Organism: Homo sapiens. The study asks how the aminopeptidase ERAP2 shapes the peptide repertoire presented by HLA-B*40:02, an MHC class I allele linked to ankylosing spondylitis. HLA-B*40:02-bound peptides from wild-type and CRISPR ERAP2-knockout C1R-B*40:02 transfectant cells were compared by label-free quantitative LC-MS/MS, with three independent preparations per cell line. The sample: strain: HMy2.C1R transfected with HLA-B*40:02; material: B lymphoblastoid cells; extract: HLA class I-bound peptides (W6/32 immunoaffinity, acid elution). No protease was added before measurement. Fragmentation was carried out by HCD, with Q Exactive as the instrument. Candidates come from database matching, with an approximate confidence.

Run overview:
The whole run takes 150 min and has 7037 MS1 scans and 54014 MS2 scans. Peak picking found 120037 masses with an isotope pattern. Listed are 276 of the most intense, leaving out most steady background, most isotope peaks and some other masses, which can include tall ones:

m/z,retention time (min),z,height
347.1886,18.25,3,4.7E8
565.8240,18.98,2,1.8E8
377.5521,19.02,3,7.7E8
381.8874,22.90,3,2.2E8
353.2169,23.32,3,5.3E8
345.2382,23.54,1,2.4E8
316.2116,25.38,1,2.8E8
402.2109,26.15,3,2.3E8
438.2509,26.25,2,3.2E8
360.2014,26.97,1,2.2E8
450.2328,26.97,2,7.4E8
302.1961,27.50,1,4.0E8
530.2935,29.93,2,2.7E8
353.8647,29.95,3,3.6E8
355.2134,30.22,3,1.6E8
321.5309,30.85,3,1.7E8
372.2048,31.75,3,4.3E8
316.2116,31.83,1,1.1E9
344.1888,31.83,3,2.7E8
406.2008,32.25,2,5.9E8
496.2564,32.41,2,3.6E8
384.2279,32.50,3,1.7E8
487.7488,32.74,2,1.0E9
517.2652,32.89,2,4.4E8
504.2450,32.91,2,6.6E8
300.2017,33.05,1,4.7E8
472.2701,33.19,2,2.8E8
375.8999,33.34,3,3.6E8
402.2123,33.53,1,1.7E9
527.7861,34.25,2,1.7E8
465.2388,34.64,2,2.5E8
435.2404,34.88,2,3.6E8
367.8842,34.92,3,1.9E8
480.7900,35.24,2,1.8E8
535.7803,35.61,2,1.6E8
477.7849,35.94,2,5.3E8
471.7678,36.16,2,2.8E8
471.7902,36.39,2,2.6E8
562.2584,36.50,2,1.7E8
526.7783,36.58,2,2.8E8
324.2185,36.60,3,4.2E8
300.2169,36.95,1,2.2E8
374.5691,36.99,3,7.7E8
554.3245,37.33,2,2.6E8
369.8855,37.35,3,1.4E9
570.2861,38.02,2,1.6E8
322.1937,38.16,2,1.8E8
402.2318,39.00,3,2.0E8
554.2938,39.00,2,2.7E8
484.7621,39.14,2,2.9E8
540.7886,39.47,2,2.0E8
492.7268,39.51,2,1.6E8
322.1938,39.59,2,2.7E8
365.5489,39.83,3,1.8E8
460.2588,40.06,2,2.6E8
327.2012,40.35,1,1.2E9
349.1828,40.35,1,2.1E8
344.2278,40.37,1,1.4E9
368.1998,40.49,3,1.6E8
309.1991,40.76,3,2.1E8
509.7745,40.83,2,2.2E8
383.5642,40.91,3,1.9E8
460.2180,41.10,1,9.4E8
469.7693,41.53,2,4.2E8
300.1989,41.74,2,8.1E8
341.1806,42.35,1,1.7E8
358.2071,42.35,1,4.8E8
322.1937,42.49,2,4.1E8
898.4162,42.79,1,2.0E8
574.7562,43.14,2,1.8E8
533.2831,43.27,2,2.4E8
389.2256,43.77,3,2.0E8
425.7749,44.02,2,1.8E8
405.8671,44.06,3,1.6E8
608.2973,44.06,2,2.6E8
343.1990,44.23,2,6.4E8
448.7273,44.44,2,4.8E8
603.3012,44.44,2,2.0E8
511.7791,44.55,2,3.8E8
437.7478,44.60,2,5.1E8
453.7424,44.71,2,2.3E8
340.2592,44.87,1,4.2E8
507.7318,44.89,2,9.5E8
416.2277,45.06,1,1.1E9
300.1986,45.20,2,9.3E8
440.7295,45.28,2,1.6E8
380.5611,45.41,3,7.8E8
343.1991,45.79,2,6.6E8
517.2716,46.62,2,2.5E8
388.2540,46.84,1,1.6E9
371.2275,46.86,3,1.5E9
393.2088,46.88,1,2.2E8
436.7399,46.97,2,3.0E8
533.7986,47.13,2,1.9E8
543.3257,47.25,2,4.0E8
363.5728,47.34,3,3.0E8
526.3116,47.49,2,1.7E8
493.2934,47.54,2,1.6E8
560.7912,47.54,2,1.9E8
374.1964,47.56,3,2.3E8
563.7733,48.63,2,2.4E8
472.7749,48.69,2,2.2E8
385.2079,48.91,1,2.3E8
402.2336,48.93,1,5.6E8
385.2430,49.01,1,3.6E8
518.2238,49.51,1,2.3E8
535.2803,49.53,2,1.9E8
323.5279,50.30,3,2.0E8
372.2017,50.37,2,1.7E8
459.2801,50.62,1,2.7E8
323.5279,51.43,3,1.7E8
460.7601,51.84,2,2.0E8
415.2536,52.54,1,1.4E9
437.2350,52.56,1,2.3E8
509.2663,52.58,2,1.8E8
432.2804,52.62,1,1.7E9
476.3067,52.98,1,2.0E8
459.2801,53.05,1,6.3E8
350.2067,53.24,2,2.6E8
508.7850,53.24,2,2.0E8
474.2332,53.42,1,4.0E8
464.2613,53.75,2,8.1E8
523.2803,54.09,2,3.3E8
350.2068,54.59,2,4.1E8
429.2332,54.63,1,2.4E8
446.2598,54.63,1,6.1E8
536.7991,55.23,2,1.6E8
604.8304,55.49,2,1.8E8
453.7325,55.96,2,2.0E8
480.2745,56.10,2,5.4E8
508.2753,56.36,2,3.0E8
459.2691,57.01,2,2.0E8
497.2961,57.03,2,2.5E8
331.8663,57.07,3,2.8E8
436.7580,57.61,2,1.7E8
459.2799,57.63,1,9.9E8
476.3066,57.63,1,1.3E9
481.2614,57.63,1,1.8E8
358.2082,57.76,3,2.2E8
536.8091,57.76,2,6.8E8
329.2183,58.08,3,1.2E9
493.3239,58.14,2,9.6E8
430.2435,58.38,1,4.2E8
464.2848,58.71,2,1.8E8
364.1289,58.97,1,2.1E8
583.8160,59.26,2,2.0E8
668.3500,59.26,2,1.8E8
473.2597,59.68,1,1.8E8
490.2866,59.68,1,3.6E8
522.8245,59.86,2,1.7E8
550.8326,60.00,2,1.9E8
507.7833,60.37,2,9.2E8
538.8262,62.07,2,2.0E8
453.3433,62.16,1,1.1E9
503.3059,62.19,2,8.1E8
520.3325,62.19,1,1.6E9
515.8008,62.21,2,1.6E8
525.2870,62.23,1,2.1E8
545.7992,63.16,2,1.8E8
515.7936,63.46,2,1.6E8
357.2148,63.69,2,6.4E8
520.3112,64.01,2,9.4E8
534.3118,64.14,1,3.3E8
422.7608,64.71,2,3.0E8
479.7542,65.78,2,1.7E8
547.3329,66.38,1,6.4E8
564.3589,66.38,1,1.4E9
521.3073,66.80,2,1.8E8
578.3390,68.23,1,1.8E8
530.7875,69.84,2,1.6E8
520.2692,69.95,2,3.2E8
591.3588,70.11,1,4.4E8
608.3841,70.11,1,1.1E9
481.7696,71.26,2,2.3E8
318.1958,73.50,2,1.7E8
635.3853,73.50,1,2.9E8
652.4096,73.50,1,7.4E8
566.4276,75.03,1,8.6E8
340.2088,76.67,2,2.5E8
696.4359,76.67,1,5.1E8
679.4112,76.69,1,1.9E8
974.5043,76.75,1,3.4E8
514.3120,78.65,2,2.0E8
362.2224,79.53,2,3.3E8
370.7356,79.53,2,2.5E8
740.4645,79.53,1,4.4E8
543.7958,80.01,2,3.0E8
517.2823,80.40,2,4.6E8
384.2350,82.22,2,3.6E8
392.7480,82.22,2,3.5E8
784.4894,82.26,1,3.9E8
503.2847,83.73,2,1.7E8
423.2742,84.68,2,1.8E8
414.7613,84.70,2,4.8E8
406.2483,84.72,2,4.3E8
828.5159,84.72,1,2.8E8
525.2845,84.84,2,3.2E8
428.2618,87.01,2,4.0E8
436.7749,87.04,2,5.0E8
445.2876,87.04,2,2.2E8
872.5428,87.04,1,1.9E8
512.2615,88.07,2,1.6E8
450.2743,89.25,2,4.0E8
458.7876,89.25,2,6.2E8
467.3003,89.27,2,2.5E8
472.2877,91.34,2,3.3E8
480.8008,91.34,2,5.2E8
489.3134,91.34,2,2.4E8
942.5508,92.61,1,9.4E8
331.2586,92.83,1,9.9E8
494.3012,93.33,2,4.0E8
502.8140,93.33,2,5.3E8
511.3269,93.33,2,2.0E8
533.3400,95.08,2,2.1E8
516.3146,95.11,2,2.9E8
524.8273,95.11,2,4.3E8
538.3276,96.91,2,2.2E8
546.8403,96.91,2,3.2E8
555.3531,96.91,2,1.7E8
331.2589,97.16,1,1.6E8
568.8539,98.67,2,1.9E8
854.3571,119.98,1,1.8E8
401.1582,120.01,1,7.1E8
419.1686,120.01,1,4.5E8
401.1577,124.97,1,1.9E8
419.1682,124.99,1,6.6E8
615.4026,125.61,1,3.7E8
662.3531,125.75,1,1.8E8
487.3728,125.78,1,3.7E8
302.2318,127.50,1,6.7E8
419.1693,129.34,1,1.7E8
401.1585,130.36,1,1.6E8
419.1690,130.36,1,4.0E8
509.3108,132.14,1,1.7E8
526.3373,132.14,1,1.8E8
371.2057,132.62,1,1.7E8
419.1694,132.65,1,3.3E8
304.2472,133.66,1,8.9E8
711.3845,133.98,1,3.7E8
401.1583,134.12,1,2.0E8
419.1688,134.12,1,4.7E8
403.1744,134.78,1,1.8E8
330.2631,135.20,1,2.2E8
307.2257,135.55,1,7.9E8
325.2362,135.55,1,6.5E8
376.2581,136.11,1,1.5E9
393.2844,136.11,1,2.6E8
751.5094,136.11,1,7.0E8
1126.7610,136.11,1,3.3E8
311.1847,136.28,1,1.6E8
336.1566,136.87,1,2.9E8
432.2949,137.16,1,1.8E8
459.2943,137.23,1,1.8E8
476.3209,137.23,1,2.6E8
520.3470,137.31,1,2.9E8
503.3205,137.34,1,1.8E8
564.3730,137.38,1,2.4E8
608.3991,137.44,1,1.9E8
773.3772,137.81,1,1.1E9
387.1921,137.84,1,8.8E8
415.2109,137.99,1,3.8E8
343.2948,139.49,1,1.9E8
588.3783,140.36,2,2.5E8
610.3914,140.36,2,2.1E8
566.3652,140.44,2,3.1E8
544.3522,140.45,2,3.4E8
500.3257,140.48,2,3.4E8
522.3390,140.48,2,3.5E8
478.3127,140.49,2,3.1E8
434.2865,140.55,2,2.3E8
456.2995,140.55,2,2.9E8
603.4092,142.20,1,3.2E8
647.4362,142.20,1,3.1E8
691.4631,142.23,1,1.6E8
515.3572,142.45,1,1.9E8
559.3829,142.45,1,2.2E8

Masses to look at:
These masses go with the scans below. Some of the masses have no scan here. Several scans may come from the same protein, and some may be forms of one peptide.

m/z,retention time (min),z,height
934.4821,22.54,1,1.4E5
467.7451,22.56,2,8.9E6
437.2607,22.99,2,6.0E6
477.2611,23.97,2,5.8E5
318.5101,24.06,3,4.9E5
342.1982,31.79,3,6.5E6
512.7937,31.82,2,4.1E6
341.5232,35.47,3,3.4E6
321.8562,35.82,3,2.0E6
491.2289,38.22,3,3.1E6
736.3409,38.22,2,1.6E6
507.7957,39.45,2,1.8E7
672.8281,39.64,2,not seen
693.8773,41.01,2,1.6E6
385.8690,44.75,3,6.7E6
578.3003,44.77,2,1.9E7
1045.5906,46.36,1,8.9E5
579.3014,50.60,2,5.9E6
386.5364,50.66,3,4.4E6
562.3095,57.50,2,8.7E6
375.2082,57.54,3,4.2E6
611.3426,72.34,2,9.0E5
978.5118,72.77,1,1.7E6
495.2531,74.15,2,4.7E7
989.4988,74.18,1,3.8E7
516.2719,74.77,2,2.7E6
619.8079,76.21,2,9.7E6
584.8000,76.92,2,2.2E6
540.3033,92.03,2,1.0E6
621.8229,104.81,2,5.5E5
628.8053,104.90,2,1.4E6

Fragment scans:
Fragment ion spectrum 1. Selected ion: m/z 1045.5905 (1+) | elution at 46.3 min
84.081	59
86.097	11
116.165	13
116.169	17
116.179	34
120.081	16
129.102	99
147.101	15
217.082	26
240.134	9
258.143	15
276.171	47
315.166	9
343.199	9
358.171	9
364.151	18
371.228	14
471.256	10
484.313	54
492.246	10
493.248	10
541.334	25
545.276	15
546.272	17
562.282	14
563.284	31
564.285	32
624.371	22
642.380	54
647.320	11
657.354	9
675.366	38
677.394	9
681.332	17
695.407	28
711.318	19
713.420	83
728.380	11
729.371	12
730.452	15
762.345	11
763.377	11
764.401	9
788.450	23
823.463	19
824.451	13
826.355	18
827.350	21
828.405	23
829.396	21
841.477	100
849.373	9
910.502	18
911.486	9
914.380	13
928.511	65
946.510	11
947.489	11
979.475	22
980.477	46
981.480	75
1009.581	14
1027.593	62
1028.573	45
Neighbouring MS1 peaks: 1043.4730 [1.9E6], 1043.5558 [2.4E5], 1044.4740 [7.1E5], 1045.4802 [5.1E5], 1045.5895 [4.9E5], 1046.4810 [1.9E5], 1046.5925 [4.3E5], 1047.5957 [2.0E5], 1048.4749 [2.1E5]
Possible sequences: {"KEILGTAQSV": "99%"}
Labelled peaks: 841.477: b8, 713.420: b7, 928.511: b9, 84.081: imm K-NH3, 484.313: b4, 642.380: b6, 675.366: y7, 695.407: b7-H2O, 541.334: b5, 788.450: y8, 624.371: b6-H2O, 823.463: b8-H2O, 910.502: b9-H2O, 258.143: b2, 562.282: y6, 371.228: b3, 824.451: b8-NH3, 86.097: imm L/I, 911.486: b9-NH3, 358.171: int. GTAQ, 343.199: int. LGTA, 315.166: y3-H2O, 657.354: y7-H2O

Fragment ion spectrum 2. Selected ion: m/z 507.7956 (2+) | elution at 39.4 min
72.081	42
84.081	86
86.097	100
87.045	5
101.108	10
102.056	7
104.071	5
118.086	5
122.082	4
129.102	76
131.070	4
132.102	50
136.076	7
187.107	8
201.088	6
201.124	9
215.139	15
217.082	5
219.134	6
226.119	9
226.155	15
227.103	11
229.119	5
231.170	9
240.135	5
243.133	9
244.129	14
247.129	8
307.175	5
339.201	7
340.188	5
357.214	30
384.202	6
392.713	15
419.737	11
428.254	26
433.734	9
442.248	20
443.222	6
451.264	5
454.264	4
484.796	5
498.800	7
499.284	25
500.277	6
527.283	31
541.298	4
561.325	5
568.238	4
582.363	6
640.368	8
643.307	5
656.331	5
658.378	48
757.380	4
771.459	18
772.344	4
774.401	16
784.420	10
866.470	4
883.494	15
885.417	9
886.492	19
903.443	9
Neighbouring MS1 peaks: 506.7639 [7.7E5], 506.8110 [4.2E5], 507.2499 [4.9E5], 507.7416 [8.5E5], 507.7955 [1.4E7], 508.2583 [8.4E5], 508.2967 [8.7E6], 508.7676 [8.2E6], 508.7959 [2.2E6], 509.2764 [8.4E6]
Possible sequences: {"KDLPKSDVL": "99%"}
Labelled peaks: 86.097: imm L/I, 84.081: imm K-NH3, 132.102: y1, 658.378: y6, 72.081: imm V, 527.283: int. PKSDV, 357.214: b3, 499.284: parent-NH3^2, 442.248: b8^2, 886.492: y8, 771.459: y7, 883.494: b8, 392.713: b7^2, 226.155: int. PK, 244.129: b2, 227.103: b2-NH3, 101.108: a1, 784.420: b7, 226.119: b2-H2O, 201.124: int. DL-CO, 433.734: b8-NH3^2, 231.170: y2, 640.368: y6-H2O, 339.201: b3-H2O, 384.202: b7-NH3^2, 582.363: b5, 340.188: b3-NH3, 229.119: int. DL, 561.325: y5, 866.470: b8-NH3, 454.264: b4

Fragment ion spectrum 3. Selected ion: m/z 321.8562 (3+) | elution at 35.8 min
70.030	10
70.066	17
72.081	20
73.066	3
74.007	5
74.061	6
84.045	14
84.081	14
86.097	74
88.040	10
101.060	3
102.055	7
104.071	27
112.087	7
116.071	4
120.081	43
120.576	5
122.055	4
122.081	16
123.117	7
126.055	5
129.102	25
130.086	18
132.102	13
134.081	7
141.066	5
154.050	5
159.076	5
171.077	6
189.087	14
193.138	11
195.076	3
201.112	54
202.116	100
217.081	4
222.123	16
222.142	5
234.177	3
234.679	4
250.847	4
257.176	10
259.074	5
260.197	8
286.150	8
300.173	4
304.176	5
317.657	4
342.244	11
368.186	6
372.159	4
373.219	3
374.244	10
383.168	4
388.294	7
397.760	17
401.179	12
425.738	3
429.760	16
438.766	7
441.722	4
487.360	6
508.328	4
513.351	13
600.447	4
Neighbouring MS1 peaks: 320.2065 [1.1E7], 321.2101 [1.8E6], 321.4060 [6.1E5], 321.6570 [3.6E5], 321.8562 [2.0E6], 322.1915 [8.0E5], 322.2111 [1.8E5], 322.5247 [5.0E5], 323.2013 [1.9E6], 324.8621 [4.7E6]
Possible sequences: {"SEM(ox)LVKKL": "99%"}
Labelled peaks: 86.097: imm L/I, 72.081: imm V, 429.760: y7-H2O^2, 84.081: imm K-NH3, 84.045: imm E-H2O, 189.087: a2, 132.102: y1, 342.244: y6-CH4SO^2, 374.244: y6^2, 260.197: y2, 388.294: y3, 102.055: imm E, 438.766: y7^2, 487.360: y4, 217.081: b2, 600.447: y5

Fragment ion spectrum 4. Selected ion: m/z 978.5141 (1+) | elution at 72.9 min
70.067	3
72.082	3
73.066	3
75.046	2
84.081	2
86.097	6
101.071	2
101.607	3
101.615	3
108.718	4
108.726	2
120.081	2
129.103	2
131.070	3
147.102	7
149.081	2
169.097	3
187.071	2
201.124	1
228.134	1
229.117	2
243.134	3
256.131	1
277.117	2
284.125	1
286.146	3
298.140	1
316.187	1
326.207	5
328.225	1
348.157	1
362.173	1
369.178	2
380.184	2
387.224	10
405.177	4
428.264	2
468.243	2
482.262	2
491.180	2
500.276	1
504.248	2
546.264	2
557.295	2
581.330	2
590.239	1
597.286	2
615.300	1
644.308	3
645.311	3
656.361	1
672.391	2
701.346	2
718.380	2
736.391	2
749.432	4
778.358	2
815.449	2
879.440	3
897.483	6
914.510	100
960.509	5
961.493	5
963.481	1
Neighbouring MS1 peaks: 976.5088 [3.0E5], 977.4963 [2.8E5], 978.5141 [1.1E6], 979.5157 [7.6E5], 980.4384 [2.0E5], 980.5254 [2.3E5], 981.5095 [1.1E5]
Possible sequences: {"LEVGTVM(ox)TL": "90%"}
Labelled peaks: 86.097: imm L/I, 961.493: parent-NH3, 960.509: parent-H2O, 72.082: imm V, 243.134: b2, 482.262: b5-H2O, 581.330: b6-H2O, 380.184: y3, 718.380: y7-H2O, 672.391: y7-CH4SO, 736.391: y7, 500.276: b5, 362.173: y3-H2O, 316.187: y3-CH4SO

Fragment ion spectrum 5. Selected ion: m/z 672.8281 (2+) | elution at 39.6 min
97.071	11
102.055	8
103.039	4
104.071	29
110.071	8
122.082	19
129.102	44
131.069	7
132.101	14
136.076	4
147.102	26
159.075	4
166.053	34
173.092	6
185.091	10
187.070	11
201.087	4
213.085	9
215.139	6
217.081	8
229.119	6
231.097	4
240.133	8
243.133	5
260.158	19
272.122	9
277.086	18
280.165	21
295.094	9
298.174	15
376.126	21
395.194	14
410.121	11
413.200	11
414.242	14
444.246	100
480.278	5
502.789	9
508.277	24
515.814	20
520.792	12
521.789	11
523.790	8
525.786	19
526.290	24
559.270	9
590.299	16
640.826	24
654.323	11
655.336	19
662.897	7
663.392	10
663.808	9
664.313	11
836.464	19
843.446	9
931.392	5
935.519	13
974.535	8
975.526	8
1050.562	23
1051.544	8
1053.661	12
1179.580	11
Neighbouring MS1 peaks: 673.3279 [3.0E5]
Possible sequences: {"KERPPLDVDEM(ox)": "99%"}
Labelled peaks: 166.053: y1, 640.826: parent-CH4SO^2, 526.290: b9^2 isotope, 1050.562: b9, 525.786: b9^2, 836.464: b7, 277.086: y2-H2O, 590.299: b10^2, 414.242: b3, 935.519: b8, 410.121: y3, 664.313: parent-NH3^2, 1179.580: b10, 295.094: y2, 663.808: parent-H2O^2, 102.055: imm E, 240.133: b2-H2O, 931.392: y8, 231.097: y2-CH4SO

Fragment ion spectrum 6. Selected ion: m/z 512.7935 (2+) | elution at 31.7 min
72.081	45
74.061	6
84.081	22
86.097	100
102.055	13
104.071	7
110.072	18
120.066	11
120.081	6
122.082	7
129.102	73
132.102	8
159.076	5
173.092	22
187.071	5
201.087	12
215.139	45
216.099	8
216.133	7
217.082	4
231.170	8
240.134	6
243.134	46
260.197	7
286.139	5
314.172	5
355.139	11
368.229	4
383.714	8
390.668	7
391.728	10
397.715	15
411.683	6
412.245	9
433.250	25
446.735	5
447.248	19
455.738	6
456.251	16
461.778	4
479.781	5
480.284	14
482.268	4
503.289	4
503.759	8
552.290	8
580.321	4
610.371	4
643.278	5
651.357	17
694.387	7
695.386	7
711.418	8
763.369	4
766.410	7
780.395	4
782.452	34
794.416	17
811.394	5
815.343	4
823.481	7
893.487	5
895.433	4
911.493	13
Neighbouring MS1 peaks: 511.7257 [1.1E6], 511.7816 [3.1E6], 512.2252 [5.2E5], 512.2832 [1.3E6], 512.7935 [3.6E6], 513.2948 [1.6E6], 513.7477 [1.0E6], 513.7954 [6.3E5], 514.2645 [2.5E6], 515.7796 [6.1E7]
Possible sequences: {"IEATKNHVL": "99%"}
Labelled peaks: 86.097: imm L/I, 243.134: b2, 72.081: imm V, 215.139: a2, 782.452: y7, 84.081: imm K-NH3, 173.092: int. AT, 447.248: b8^2, 110.072: imm H, 794.416: b7, 456.251: y8^2, 397.715: b7^2, 102.055: imm E, 911.493: y8, 201.087: int. EA, 391.728: y7^2, 711.418: y6, 132.102: y1, 231.170: y2, 694.387: y6-NH3, 74.061: imm T, 314.172: b3, 893.487: b8, 482.268: y4, 610.371: y5, 368.229: y3

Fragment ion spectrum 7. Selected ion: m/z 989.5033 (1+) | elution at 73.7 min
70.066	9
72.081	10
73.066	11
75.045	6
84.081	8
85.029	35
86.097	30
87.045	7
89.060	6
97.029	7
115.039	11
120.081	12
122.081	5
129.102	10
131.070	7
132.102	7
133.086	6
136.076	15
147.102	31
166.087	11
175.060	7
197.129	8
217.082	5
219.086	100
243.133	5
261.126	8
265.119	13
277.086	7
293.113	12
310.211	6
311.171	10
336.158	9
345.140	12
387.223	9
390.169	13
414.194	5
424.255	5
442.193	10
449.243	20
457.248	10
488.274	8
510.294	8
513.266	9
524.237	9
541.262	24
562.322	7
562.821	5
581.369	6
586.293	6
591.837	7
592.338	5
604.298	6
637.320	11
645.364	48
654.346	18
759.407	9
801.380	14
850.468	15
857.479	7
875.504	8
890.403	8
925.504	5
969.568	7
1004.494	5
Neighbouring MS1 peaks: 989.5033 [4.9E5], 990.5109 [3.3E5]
Possible sequences: {"TENPVIM(ox)GL": "90%"}
Labelled peaks: 645.364: y6, 86.097: imm L/I, 541.262: b5, 449.243: y4, 654.346: b6, 801.380: b7, 345.140: b3, 637.320: b6-NH3, 72.081: imm V, 457.248: int. PVIM(ox), 311.171: int. NPV, 442.193: b4, 513.266: a5, 70.066: imm P, 336.158: y3, 524.237: b5-NH3, 759.407: y7, 132.102: y1, 310.211: int. PVI, 581.369: y6-CH4SO, 424.255: int. NPVI, 925.504: parent-CH4SO

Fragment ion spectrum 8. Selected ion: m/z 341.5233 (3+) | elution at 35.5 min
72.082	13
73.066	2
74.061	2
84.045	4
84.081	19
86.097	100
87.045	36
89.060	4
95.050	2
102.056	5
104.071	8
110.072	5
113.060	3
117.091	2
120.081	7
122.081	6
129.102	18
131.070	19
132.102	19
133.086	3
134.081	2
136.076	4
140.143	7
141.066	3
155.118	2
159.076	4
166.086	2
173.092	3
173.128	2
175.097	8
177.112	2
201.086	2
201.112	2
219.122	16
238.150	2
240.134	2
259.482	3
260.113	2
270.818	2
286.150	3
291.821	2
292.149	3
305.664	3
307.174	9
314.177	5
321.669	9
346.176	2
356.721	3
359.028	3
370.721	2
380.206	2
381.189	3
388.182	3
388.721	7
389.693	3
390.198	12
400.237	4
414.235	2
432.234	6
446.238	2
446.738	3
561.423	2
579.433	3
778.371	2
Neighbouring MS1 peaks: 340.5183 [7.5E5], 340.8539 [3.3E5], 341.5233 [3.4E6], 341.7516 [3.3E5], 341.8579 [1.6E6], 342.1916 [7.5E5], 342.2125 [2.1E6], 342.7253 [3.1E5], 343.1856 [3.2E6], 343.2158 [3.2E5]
Possible sequences: {"KETKGM(ox)ISL": "65%", "TGSIQGFLSI": "5%"}
More than one peptide fits the precursor and some of the fragments.
Labelled peaks, assuming the first: 86.097: imm L/I, 132.102: y1, 84.081: imm K-NH3, 102.056: imm E, 84.045: imm E-H2O, 346.176: b6^2, 74.061: imm T, 240.134: b2-H2O, 446.238: b8^2

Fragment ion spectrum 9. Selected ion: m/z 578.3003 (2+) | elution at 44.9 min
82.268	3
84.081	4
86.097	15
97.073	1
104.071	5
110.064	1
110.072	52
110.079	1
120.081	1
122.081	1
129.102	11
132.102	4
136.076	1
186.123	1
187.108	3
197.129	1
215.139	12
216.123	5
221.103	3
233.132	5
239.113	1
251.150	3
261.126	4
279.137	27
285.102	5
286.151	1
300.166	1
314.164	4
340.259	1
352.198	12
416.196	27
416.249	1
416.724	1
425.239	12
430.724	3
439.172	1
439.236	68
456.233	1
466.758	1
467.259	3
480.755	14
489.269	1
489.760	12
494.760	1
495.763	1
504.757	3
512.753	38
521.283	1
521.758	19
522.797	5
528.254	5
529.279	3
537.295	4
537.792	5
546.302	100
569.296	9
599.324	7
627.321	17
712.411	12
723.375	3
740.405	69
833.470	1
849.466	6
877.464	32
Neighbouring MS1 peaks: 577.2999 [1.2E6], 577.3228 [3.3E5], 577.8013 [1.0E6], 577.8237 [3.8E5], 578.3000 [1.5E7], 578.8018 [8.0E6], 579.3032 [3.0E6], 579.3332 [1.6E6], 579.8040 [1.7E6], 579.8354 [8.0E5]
Possible sequences: {"REQNVLHM(ox)L": "99%"}
Labelled peaks: 546.302: parent-CH4SO^2, 740.405: b6, 439.236: b7^2, 110.072: imm H, 512.753: b8^2, 877.464: b7, 279.137: y2, 416.196: y3, 627.321: b5, 86.097: imm L/I, 352.198: y3-CH4SO, 712.411: a6, 215.139: y2-CH4SO, 569.296: parent-H2O^2, 599.324: a5, 849.466: a7, 285.102: int. HM(ox), 528.254: b4, 314.164: b5^2, 261.126: y2-H2O, 132.102: y1, 529.279: y4, 430.724: b7-NH3^2, 251.150: int. LH, 723.375: b6-NH3, 286.151: b2

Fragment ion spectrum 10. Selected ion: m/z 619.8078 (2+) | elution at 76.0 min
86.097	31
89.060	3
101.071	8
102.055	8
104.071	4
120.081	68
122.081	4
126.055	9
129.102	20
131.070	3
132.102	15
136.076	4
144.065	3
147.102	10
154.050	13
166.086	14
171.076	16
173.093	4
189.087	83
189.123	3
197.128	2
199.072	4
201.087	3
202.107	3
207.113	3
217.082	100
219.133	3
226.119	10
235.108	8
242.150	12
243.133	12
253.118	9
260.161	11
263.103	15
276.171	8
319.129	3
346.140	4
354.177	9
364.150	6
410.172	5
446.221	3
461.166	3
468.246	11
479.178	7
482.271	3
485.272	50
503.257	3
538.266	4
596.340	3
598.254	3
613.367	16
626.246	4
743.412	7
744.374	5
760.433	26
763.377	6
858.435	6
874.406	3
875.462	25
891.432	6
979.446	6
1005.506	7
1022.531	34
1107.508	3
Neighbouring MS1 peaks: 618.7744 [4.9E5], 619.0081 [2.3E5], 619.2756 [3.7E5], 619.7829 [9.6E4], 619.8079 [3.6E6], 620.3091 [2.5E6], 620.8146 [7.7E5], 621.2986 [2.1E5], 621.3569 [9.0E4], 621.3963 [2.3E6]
Possible sequences: {"SEFDFKPQQL": "99%"}
Labelled peaks: 217.082: b2, 189.087: a2, 120.081: imm F, 485.272: y4, 1022.531: y8, 86.097: imm L/I, 760.433: y6, 875.462: y7, 613.367: y5, 263.103: int. FD, 132.102: y1, 243.133: y2-NH3, 242.150: y2-H2O, 260.161: y2, 468.246: y4-NH3, 226.119: int. PQ, 354.177: int. PQQ, 276.171: int. FK, 101.071: imm Q, 235.108: int. FD-CO, 102.055: imm E, 479.178: b4, 743.412: y6-NH3, 1005.506: y8-NH3, 364.150: b3, 858.435: y7-NH3, 979.446: b8, 410.172: int. FDF, 626.246: b5, 346.140: b3-H2O, 538.266: int. FDFK, 199.072: b2-H2O, 482.271: int. KPQQ, 461.166: b4-H2O, 596.340: y5-NH3, 598.254: a5, 1107.508: b9, 503.257: y8-NH3^2

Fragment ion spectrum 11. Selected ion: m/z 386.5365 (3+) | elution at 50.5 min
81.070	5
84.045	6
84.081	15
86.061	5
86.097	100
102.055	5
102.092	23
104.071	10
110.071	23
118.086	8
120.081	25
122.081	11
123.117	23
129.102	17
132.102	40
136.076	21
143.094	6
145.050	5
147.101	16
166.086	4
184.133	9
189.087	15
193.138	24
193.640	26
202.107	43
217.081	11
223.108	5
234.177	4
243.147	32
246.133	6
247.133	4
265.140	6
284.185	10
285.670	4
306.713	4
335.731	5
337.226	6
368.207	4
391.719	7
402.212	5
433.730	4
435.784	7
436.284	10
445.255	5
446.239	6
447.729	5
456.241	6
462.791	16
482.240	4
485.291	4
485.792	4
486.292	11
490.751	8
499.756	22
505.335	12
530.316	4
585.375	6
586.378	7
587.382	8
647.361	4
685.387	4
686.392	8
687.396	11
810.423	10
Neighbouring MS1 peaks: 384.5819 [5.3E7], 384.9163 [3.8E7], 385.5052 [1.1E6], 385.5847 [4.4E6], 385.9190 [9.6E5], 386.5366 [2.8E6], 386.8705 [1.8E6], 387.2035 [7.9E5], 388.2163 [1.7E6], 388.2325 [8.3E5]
Possible sequences: {"SEARKGFSYL": "60%"}
Labelled peaks: 86.097: imm L/I, 132.102: y1, 120.081: imm F, 136.076: imm Y, 189.087: a2, 84.081: imm K-NH3, 217.081: b2, 84.045: imm E-H2O, 102.055: imm E

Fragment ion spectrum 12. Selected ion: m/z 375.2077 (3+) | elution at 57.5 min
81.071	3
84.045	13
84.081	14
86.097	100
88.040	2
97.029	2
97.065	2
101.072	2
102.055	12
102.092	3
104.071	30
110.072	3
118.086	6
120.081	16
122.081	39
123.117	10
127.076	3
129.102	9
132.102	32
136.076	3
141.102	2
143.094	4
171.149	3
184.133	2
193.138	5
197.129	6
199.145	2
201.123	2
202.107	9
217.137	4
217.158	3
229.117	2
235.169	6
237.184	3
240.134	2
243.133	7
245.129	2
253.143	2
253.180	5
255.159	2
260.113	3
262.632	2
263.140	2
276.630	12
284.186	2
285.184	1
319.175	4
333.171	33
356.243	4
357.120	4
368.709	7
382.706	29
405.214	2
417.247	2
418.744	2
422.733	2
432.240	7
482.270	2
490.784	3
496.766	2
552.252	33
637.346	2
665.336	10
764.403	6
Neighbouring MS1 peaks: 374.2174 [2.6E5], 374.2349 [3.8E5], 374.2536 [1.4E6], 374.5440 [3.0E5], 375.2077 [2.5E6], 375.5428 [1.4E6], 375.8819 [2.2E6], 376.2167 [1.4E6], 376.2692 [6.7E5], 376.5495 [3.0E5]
Possible sequences: {"REEHIVVEL": "99%"}
Labelled peaks: 86.097: imm L/I, 552.252: b4, 333.171: b5^2, 132.102: y1, 382.706: b6^2, 84.045: imm E-H2O, 102.055: imm E, 276.630: b4^2, 665.336: b5, 432.240: b7^2, 243.133: y2-H2O, 764.403: b6, 110.072: imm H, 171.149: int. VV-CO, 229.117: int. VE, 496.766: b8^2, 637.346: a5, 199.145: int. VV, 201.123: int. VE-CO

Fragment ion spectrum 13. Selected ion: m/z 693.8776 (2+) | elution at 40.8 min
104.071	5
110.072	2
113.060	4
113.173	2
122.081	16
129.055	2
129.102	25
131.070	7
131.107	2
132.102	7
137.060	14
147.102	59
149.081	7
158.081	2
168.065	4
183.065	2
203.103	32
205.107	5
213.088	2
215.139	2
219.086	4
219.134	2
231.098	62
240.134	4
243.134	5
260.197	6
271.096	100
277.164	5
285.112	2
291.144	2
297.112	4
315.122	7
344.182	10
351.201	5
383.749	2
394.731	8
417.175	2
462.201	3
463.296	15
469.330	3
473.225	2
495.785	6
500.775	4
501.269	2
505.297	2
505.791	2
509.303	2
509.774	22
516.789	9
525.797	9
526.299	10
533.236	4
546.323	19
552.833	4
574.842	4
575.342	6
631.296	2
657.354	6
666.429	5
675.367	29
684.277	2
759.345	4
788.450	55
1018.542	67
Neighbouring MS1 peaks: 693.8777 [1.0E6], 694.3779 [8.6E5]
Possible sequences: not identified

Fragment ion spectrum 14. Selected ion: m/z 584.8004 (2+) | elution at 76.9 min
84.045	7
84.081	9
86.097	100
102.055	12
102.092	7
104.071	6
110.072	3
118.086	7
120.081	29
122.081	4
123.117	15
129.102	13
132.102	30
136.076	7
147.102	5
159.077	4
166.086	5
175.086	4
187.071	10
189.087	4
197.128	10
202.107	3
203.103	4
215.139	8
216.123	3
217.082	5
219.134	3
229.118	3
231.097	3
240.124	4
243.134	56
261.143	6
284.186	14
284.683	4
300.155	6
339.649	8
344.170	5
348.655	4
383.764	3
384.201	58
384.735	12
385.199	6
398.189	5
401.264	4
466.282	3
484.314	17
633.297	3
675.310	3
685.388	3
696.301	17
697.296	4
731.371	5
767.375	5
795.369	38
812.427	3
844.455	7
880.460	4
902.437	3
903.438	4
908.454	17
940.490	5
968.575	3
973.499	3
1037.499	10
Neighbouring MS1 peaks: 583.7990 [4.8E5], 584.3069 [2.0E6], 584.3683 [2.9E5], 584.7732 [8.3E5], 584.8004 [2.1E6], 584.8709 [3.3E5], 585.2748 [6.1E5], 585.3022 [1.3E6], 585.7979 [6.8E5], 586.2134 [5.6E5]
Possible sequences: {"KEFGSM(ox)VLEL": "90%"}
Labelled peaks: 86.097: imm L/I, 243.134: y2-H2O, 795.369: b7, 132.102: y1, 120.081: imm F, 908.454: b8, 696.301: b6, 102.055: imm E, 1037.499: b9, 84.081: imm K-NH3, 339.649: b6-H2O^2, 84.045: imm E-H2O, 844.455: b8-CH4SO, 261.143: y2, 398.189: b7^2, 731.371: b7-CH4SO, 767.375: a7, 348.655: b6^2, 880.460: a8, 973.499: b9-CH4SO

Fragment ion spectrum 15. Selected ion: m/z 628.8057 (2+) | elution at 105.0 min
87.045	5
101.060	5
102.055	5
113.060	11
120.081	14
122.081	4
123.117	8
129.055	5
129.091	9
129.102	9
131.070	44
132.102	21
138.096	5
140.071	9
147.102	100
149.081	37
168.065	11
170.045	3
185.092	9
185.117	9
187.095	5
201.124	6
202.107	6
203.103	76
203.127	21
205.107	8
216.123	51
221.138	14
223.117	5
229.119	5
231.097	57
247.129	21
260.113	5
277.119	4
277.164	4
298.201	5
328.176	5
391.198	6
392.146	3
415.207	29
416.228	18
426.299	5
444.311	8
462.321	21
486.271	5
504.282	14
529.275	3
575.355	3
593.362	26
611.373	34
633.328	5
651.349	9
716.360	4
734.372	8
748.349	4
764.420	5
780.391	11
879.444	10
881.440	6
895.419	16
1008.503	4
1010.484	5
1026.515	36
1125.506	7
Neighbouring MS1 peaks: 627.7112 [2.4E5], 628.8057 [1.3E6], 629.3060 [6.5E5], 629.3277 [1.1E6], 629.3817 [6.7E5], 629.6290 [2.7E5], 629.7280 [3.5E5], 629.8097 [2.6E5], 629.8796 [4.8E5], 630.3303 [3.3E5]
Possible sequences: {"TEFDKLFEDL": "99%"}
Labelled peaks: 203.103: a2, 231.097: b2, 1026.515: y8, 132.102: y1, 247.129: y2, 120.081: imm F, 504.282: int. FDKL, 879.444: y7, 734.372: b6, 1125.506: b9, 391.198: int. FDK, 881.440: b7, 102.055: imm E, 1010.484: b8, 229.119: y2-H2O, 764.420: y6, 716.360: b6-H2O, 1008.503: y8-H2O, 392.146: int. EFD

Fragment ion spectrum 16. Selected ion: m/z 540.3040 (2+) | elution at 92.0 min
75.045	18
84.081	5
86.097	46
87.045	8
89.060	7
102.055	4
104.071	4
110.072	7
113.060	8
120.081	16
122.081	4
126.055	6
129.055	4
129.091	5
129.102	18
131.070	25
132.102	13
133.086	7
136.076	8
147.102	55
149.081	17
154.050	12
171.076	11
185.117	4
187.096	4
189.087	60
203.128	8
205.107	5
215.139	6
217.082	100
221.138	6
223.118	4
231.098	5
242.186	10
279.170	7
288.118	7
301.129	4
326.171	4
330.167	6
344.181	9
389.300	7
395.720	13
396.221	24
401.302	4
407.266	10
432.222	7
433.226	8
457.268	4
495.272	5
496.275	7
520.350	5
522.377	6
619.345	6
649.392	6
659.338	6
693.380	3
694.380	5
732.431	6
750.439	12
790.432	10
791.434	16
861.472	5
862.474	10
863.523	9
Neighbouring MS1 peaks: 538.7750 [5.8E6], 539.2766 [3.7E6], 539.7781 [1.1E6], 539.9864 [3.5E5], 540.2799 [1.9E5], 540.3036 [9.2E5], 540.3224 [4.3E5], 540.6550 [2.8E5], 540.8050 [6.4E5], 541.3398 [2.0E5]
Possible sequences: {"SELTELKFL": "99%"}
Labelled peaks: 217.082: b2, 189.087: a2, 86.097: imm L/I, 120.081: imm F, 132.102: y1, 750.439: y6, 407.266: y3, 344.181: int. ELT, 863.523: y7, 279.170: y2, 330.167: b3, 649.392: y5, 732.431: y6-H2O, 520.350: y4, 84.081: imm K-NH3, 326.171: int. ELT-H2O, 102.055: imm E, 457.268: int. LTEL

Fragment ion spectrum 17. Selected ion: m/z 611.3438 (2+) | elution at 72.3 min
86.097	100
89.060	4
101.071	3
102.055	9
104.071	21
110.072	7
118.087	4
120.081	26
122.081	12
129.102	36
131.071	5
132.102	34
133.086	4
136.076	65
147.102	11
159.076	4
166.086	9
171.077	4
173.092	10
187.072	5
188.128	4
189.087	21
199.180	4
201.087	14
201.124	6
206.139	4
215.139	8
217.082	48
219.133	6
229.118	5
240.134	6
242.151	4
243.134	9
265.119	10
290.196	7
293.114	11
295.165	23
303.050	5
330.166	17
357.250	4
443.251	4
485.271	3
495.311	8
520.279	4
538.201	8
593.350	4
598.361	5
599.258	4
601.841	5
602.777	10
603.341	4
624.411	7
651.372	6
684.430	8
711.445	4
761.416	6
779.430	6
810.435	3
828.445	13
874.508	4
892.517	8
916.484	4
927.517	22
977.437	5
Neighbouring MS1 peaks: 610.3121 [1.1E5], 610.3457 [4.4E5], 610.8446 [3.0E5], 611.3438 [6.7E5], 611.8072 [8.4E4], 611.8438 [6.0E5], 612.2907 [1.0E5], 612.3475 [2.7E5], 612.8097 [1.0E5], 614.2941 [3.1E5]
Possible sequences: {"SEILQKEVYL": "90%"}
Labelled peaks: 86.097: imm L/I, 136.076: imm Y, 217.082: b2, 132.102: y1, 295.165: y2, 927.517: b8, 189.087: a2, 330.166: b3, 828.445: b7, 243.134: int. EI, 102.055: imm E, 215.139: int. EI-CO, 892.517: y7, 651.372: y5, 201.124: int. EV-CO, 761.416: y6-H2O, 779.430: y6, 229.118: int. EV, 242.151: int. LQ, 443.251: b4, 520.279: int. KEVY, 874.508: y7-H2O, 101.071: imm Q, 810.435: b7-H2O, 485.271: int. QKEV

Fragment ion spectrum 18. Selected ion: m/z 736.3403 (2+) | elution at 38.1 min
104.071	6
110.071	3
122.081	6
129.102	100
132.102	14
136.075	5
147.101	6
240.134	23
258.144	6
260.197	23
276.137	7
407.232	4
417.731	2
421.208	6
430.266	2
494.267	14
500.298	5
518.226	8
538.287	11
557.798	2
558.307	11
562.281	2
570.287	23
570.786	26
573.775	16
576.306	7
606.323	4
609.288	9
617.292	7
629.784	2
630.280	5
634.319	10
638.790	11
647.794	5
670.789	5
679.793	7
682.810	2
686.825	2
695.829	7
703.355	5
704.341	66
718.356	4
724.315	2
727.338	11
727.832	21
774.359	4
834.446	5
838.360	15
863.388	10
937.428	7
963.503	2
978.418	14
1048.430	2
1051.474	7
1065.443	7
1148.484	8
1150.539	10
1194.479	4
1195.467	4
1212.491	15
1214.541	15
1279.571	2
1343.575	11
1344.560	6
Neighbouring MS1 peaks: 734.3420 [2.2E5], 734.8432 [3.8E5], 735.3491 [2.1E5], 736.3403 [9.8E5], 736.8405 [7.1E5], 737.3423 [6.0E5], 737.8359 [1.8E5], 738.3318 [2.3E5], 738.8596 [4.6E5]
Possible sequences: {"KEYNVNDDSM(ox)KL": "99%"}
Labelled peaks: 704.341: parent-CH4SO^2, 260.197: y2, 240.134: b2-H2O, 727.832: parent-NH3^2, 1212.491: b10, 1214.541: y10, 838.360: y7, 494.267: y4, 132.102: y1, 978.418: b8, 727.338: parent-H2O^2, 1343.575: y11, 634.319: b5, 1150.539: y10-CH4SO, 863.388: b7, 609.288: y5, 1148.484: b10-CH4SO, 518.226: b4-NH3, 1051.474: y9, 1065.443: b9, 937.428: y8, 276.137: int. M(ox)K, 617.292: b5-NH3, 421.208: b3, 258.144: b2, 670.789: b11^2, 136.075: imm Y, 407.232: y3, 774.359: y7-CH4SO, 606.323: a5, 1195.467: b10-NH3, 1194.479: b10-H2O, 724.315: y6, 1279.571: y11-CH4SO, 1048.430: b9-NH3, 430.266: y4-CH4SO

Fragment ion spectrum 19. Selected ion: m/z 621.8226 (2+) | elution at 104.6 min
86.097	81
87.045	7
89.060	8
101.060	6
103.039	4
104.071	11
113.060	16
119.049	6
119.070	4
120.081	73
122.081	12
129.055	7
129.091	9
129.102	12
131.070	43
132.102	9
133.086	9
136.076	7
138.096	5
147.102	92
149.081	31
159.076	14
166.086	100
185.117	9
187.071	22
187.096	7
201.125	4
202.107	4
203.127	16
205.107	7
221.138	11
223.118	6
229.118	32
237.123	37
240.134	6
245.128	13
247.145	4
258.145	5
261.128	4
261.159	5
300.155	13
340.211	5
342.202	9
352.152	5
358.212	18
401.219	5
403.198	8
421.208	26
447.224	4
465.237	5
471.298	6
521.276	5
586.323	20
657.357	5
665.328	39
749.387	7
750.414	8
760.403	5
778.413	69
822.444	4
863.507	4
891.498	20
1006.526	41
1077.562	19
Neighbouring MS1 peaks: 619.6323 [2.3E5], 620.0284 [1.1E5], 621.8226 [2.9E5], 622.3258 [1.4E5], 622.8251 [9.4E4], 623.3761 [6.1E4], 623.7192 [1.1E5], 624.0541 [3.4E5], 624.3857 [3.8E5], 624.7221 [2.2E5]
Possible sequences: {"KEYPFILDAF": "99%"}
Labelled peaks: 166.086: y1, 86.097: imm L/I, 120.081: imm F, 778.413: b6, 1006.526: b8, 665.328: b5, 237.123: y2, 229.118: int. LD, 421.208: b3, 187.071: int. DA, 586.323: int. PFILD, 891.498: b7, 1077.562: b9, 358.212: int. PFI, 159.076: int. DA-CO, 300.155: int. LDA, 245.128: int. PF, 342.202: int. ILD, 750.414: a6, 403.198: b3-H2O, 136.076: imm Y, 471.298: int. PFIL, 240.134: b2-H2O, 261.159: int. FI, 521.276: int. YPFI, 657.357: int. PFILDA, 760.403: b6-H2O, 352.152: y3, 465.237: y4, 258.145: b2, 863.507: a7, 447.224: y4-H2O, 201.125: int. LD-CO, 822.444: y7

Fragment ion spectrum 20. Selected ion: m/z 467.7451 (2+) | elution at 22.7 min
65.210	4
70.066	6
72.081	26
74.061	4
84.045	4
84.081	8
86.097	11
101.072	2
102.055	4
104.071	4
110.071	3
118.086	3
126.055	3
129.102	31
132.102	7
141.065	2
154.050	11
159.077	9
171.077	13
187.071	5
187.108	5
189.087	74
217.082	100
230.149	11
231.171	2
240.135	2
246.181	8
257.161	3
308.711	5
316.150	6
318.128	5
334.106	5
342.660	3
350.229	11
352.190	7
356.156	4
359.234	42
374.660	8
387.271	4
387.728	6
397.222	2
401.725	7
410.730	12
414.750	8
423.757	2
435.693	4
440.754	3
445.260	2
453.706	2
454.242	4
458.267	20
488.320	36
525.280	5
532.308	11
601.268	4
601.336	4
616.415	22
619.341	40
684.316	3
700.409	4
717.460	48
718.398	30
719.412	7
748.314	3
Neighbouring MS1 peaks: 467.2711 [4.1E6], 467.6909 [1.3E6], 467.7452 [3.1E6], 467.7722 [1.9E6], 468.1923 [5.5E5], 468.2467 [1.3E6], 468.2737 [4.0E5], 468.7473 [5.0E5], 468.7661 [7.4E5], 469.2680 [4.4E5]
Possible sequences: {"SEVSGTQKV": "99%"}
Labelled peaks: 217.082: b2, 189.087: a2, 619.341: y6, 72.081: imm V, 532.308: y5, 159.077: int. GT, 84.081: imm K-NH3, 246.181: y2, 316.150: b3, 187.108: int. VS, 601.336: y6-H2O, 84.045: imm E-H2O, 74.061: imm T, 102.055: imm E, 118.086: y1, 257.161: int. QK, 101.072: imm Q, 141.065: int. GT-H2O

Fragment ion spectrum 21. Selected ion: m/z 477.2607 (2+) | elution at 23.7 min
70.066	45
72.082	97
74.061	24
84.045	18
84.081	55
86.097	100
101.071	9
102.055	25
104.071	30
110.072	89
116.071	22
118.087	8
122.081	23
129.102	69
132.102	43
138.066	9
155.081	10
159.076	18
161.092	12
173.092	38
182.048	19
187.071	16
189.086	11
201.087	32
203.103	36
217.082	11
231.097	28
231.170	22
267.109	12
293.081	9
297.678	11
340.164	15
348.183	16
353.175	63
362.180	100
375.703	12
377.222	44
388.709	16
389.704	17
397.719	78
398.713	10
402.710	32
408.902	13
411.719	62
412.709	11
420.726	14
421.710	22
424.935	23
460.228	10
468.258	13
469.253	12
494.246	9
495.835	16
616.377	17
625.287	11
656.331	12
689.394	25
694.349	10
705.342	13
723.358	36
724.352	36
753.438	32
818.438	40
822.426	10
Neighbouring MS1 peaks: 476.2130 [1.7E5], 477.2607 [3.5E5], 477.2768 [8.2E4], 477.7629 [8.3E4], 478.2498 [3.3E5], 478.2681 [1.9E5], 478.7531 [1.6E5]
Possible sequences: {"AEHRQTVL": "98%"}
Labelled peaks: 86.097: imm L/I, 362.180: b6^2, 72.082: imm V, 110.072: imm H, 353.175: b6-H2O^2, 411.719: b7^2, 377.222: y6^2, 132.102: y1, 173.092: a2, 723.358: b6, 753.438: y6, 402.710: b7-H2O^2, 201.087: b2, 102.055: imm E, 74.061: imm T, 231.170: y2, 84.045: imm E-H2O, 616.377: y5, 468.258: parent-H2O^2, 705.342: b6-H2O, 267.109: int. EH, 822.426: b7, 101.071: imm Q, 494.246: b4

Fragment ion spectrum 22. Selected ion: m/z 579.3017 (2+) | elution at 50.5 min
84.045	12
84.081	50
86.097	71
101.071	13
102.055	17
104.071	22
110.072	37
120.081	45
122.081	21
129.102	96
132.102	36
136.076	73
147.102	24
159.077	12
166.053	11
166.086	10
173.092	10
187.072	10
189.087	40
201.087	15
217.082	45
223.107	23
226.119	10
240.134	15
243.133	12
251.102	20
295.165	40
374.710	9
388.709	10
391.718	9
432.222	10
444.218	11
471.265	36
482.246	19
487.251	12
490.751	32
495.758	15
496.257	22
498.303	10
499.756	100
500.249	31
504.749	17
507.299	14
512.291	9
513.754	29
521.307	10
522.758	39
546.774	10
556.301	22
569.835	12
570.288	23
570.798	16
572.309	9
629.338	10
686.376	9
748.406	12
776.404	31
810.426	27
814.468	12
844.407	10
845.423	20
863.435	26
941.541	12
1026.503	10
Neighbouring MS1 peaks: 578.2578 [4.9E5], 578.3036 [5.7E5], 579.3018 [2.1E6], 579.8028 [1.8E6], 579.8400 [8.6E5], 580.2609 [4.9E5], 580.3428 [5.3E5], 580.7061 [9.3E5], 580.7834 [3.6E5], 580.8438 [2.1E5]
Possible sequences: {"SEARKGFSYL": "99%"}
Labelled peaks: 136.076: imm Y, 86.097: imm L/I, 84.081: imm K-NH3, 120.081: imm F, 217.082: b2, 189.087: a2, 295.165: y2, 471.265: y8^2, 132.102: y1, 776.404: b7, 513.754: b9^2, 863.435: b8, 570.288: parent-H2O^2, 223.107: int. SY-CO, 845.423: b8-H2O, 251.102: int. SY, 102.055: imm E, 504.749: b9-H2O^2, 201.087: int. EA, 84.045: imm E-H2O, 748.406: a7, 444.218: b4, 173.092: int. EA-CO, 1026.503: b9, 629.338: b6, 432.222: b8^2, 388.709: b7^2, 572.309: b5

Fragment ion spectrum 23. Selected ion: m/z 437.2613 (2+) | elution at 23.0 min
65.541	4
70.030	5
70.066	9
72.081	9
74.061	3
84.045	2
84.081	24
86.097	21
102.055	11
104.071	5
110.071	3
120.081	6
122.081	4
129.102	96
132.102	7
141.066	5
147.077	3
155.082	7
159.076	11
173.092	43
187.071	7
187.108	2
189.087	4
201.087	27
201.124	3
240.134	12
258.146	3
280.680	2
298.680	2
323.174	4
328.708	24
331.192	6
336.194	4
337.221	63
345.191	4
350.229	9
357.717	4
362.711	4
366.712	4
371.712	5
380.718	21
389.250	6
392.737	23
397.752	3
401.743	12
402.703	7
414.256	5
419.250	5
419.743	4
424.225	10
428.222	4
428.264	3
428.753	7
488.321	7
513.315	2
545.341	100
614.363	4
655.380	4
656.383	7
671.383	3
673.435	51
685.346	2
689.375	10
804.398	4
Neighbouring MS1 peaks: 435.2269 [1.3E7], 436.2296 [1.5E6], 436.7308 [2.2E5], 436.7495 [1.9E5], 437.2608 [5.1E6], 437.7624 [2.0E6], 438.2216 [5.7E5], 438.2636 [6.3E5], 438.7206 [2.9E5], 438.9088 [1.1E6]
Possible sequences: {"AEKGVRTL": "99%"}
Labelled peaks: 545.341: y5, 337.221: y6^2, 673.435: y6, 173.092: a2, 201.087: b2, 328.708: y6-NH3^2, 84.081: imm K-NH3, 392.737: y7-H2O^2, 86.097: imm L/I, 240.134: int. EK-H2O, 401.743: y7^2, 102.055: imm E, 72.081: imm V, 132.102: y1, 488.321: y4, 389.250: y3, 371.712: b7^2, 362.711: b7-H2O^2, 74.061: imm T, 258.146: int. EK, 84.045: imm E-H2O

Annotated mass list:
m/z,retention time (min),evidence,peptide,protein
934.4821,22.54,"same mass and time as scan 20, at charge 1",SEVSGTQKV,TNRC6A
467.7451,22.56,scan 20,SEVSGTQKV,TNRC6A
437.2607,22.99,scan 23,AEKGVRTL,PLIN3
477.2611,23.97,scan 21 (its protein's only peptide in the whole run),AEHRQTVL,ATAD3A (rests on one peptide)
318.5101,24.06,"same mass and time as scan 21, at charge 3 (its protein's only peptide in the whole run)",AEHRQTVL,ATAD3A (rests on one peptide)
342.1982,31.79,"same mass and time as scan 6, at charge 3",IEATKNHVL,MRPL37
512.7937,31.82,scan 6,IEATKNHVL,MRPL37
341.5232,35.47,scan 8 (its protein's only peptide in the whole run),KETKGM(ox)ISL (uncertain),"MPP1, if the peptide is right (rests on one peptide)"
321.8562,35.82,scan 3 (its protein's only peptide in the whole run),SEM(ox)LVKKL,KLC2 (rests on one peptide)
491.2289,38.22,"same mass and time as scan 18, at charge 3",KEYNVNDDSM(ox)KL,HLTF
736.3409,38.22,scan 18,KEYNVNDDSM(ox)KL,HLTF
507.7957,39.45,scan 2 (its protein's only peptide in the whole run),KDLPKSDVL,MED17 (rests on one peptide)
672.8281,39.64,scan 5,KERPPLDVDEM(ox),NLRP2
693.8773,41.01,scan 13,unlabelled,-
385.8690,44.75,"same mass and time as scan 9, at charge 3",REQNVLHM(ox)L,HELLS
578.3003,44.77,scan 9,REQNVLHM(ox)L,HELLS
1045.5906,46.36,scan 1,KEILGTAQSV,RPL12
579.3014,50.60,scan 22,SEARKGFSYL,UQCRFS1
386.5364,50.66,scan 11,SEARKGFSYL (uncertain),"UQCRFS1, if the peptide is right"
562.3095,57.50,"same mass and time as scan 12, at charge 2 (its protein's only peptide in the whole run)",REEHIVVEL,OCA2 (rests on one peptide)
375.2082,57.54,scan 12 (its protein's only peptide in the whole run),REEHIVVEL,OCA2 (rests on one peptide)
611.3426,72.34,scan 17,SEILQKEVYL,VPS45
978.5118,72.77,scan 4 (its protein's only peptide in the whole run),LEVGTVM(ox)TL,PLCG1 (rests on one peptide)
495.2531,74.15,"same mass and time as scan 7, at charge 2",TENPVIM(ox)GL,DDX6
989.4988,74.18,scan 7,TENPVIM(ox)GL,DDX6
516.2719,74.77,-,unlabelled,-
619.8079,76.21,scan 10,SEFDFKPQQL,UBE4A
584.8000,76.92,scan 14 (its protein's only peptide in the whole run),KEFGSM(ox)VLEL,RFC5 (rests on one peptide)
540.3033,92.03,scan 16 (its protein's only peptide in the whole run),SELTELKFL,FADD (rests on one peptide)
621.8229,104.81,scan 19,KEYPFILDAF,MTREX
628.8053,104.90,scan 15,TEFDKLFEDL,HLTF

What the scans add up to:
- Scans 15 and 18: 2 peptides of Helicase-like transcription factor (HLTF, Q14527). These scans cover residues 212-221 and 330-341 of its 1009 residues.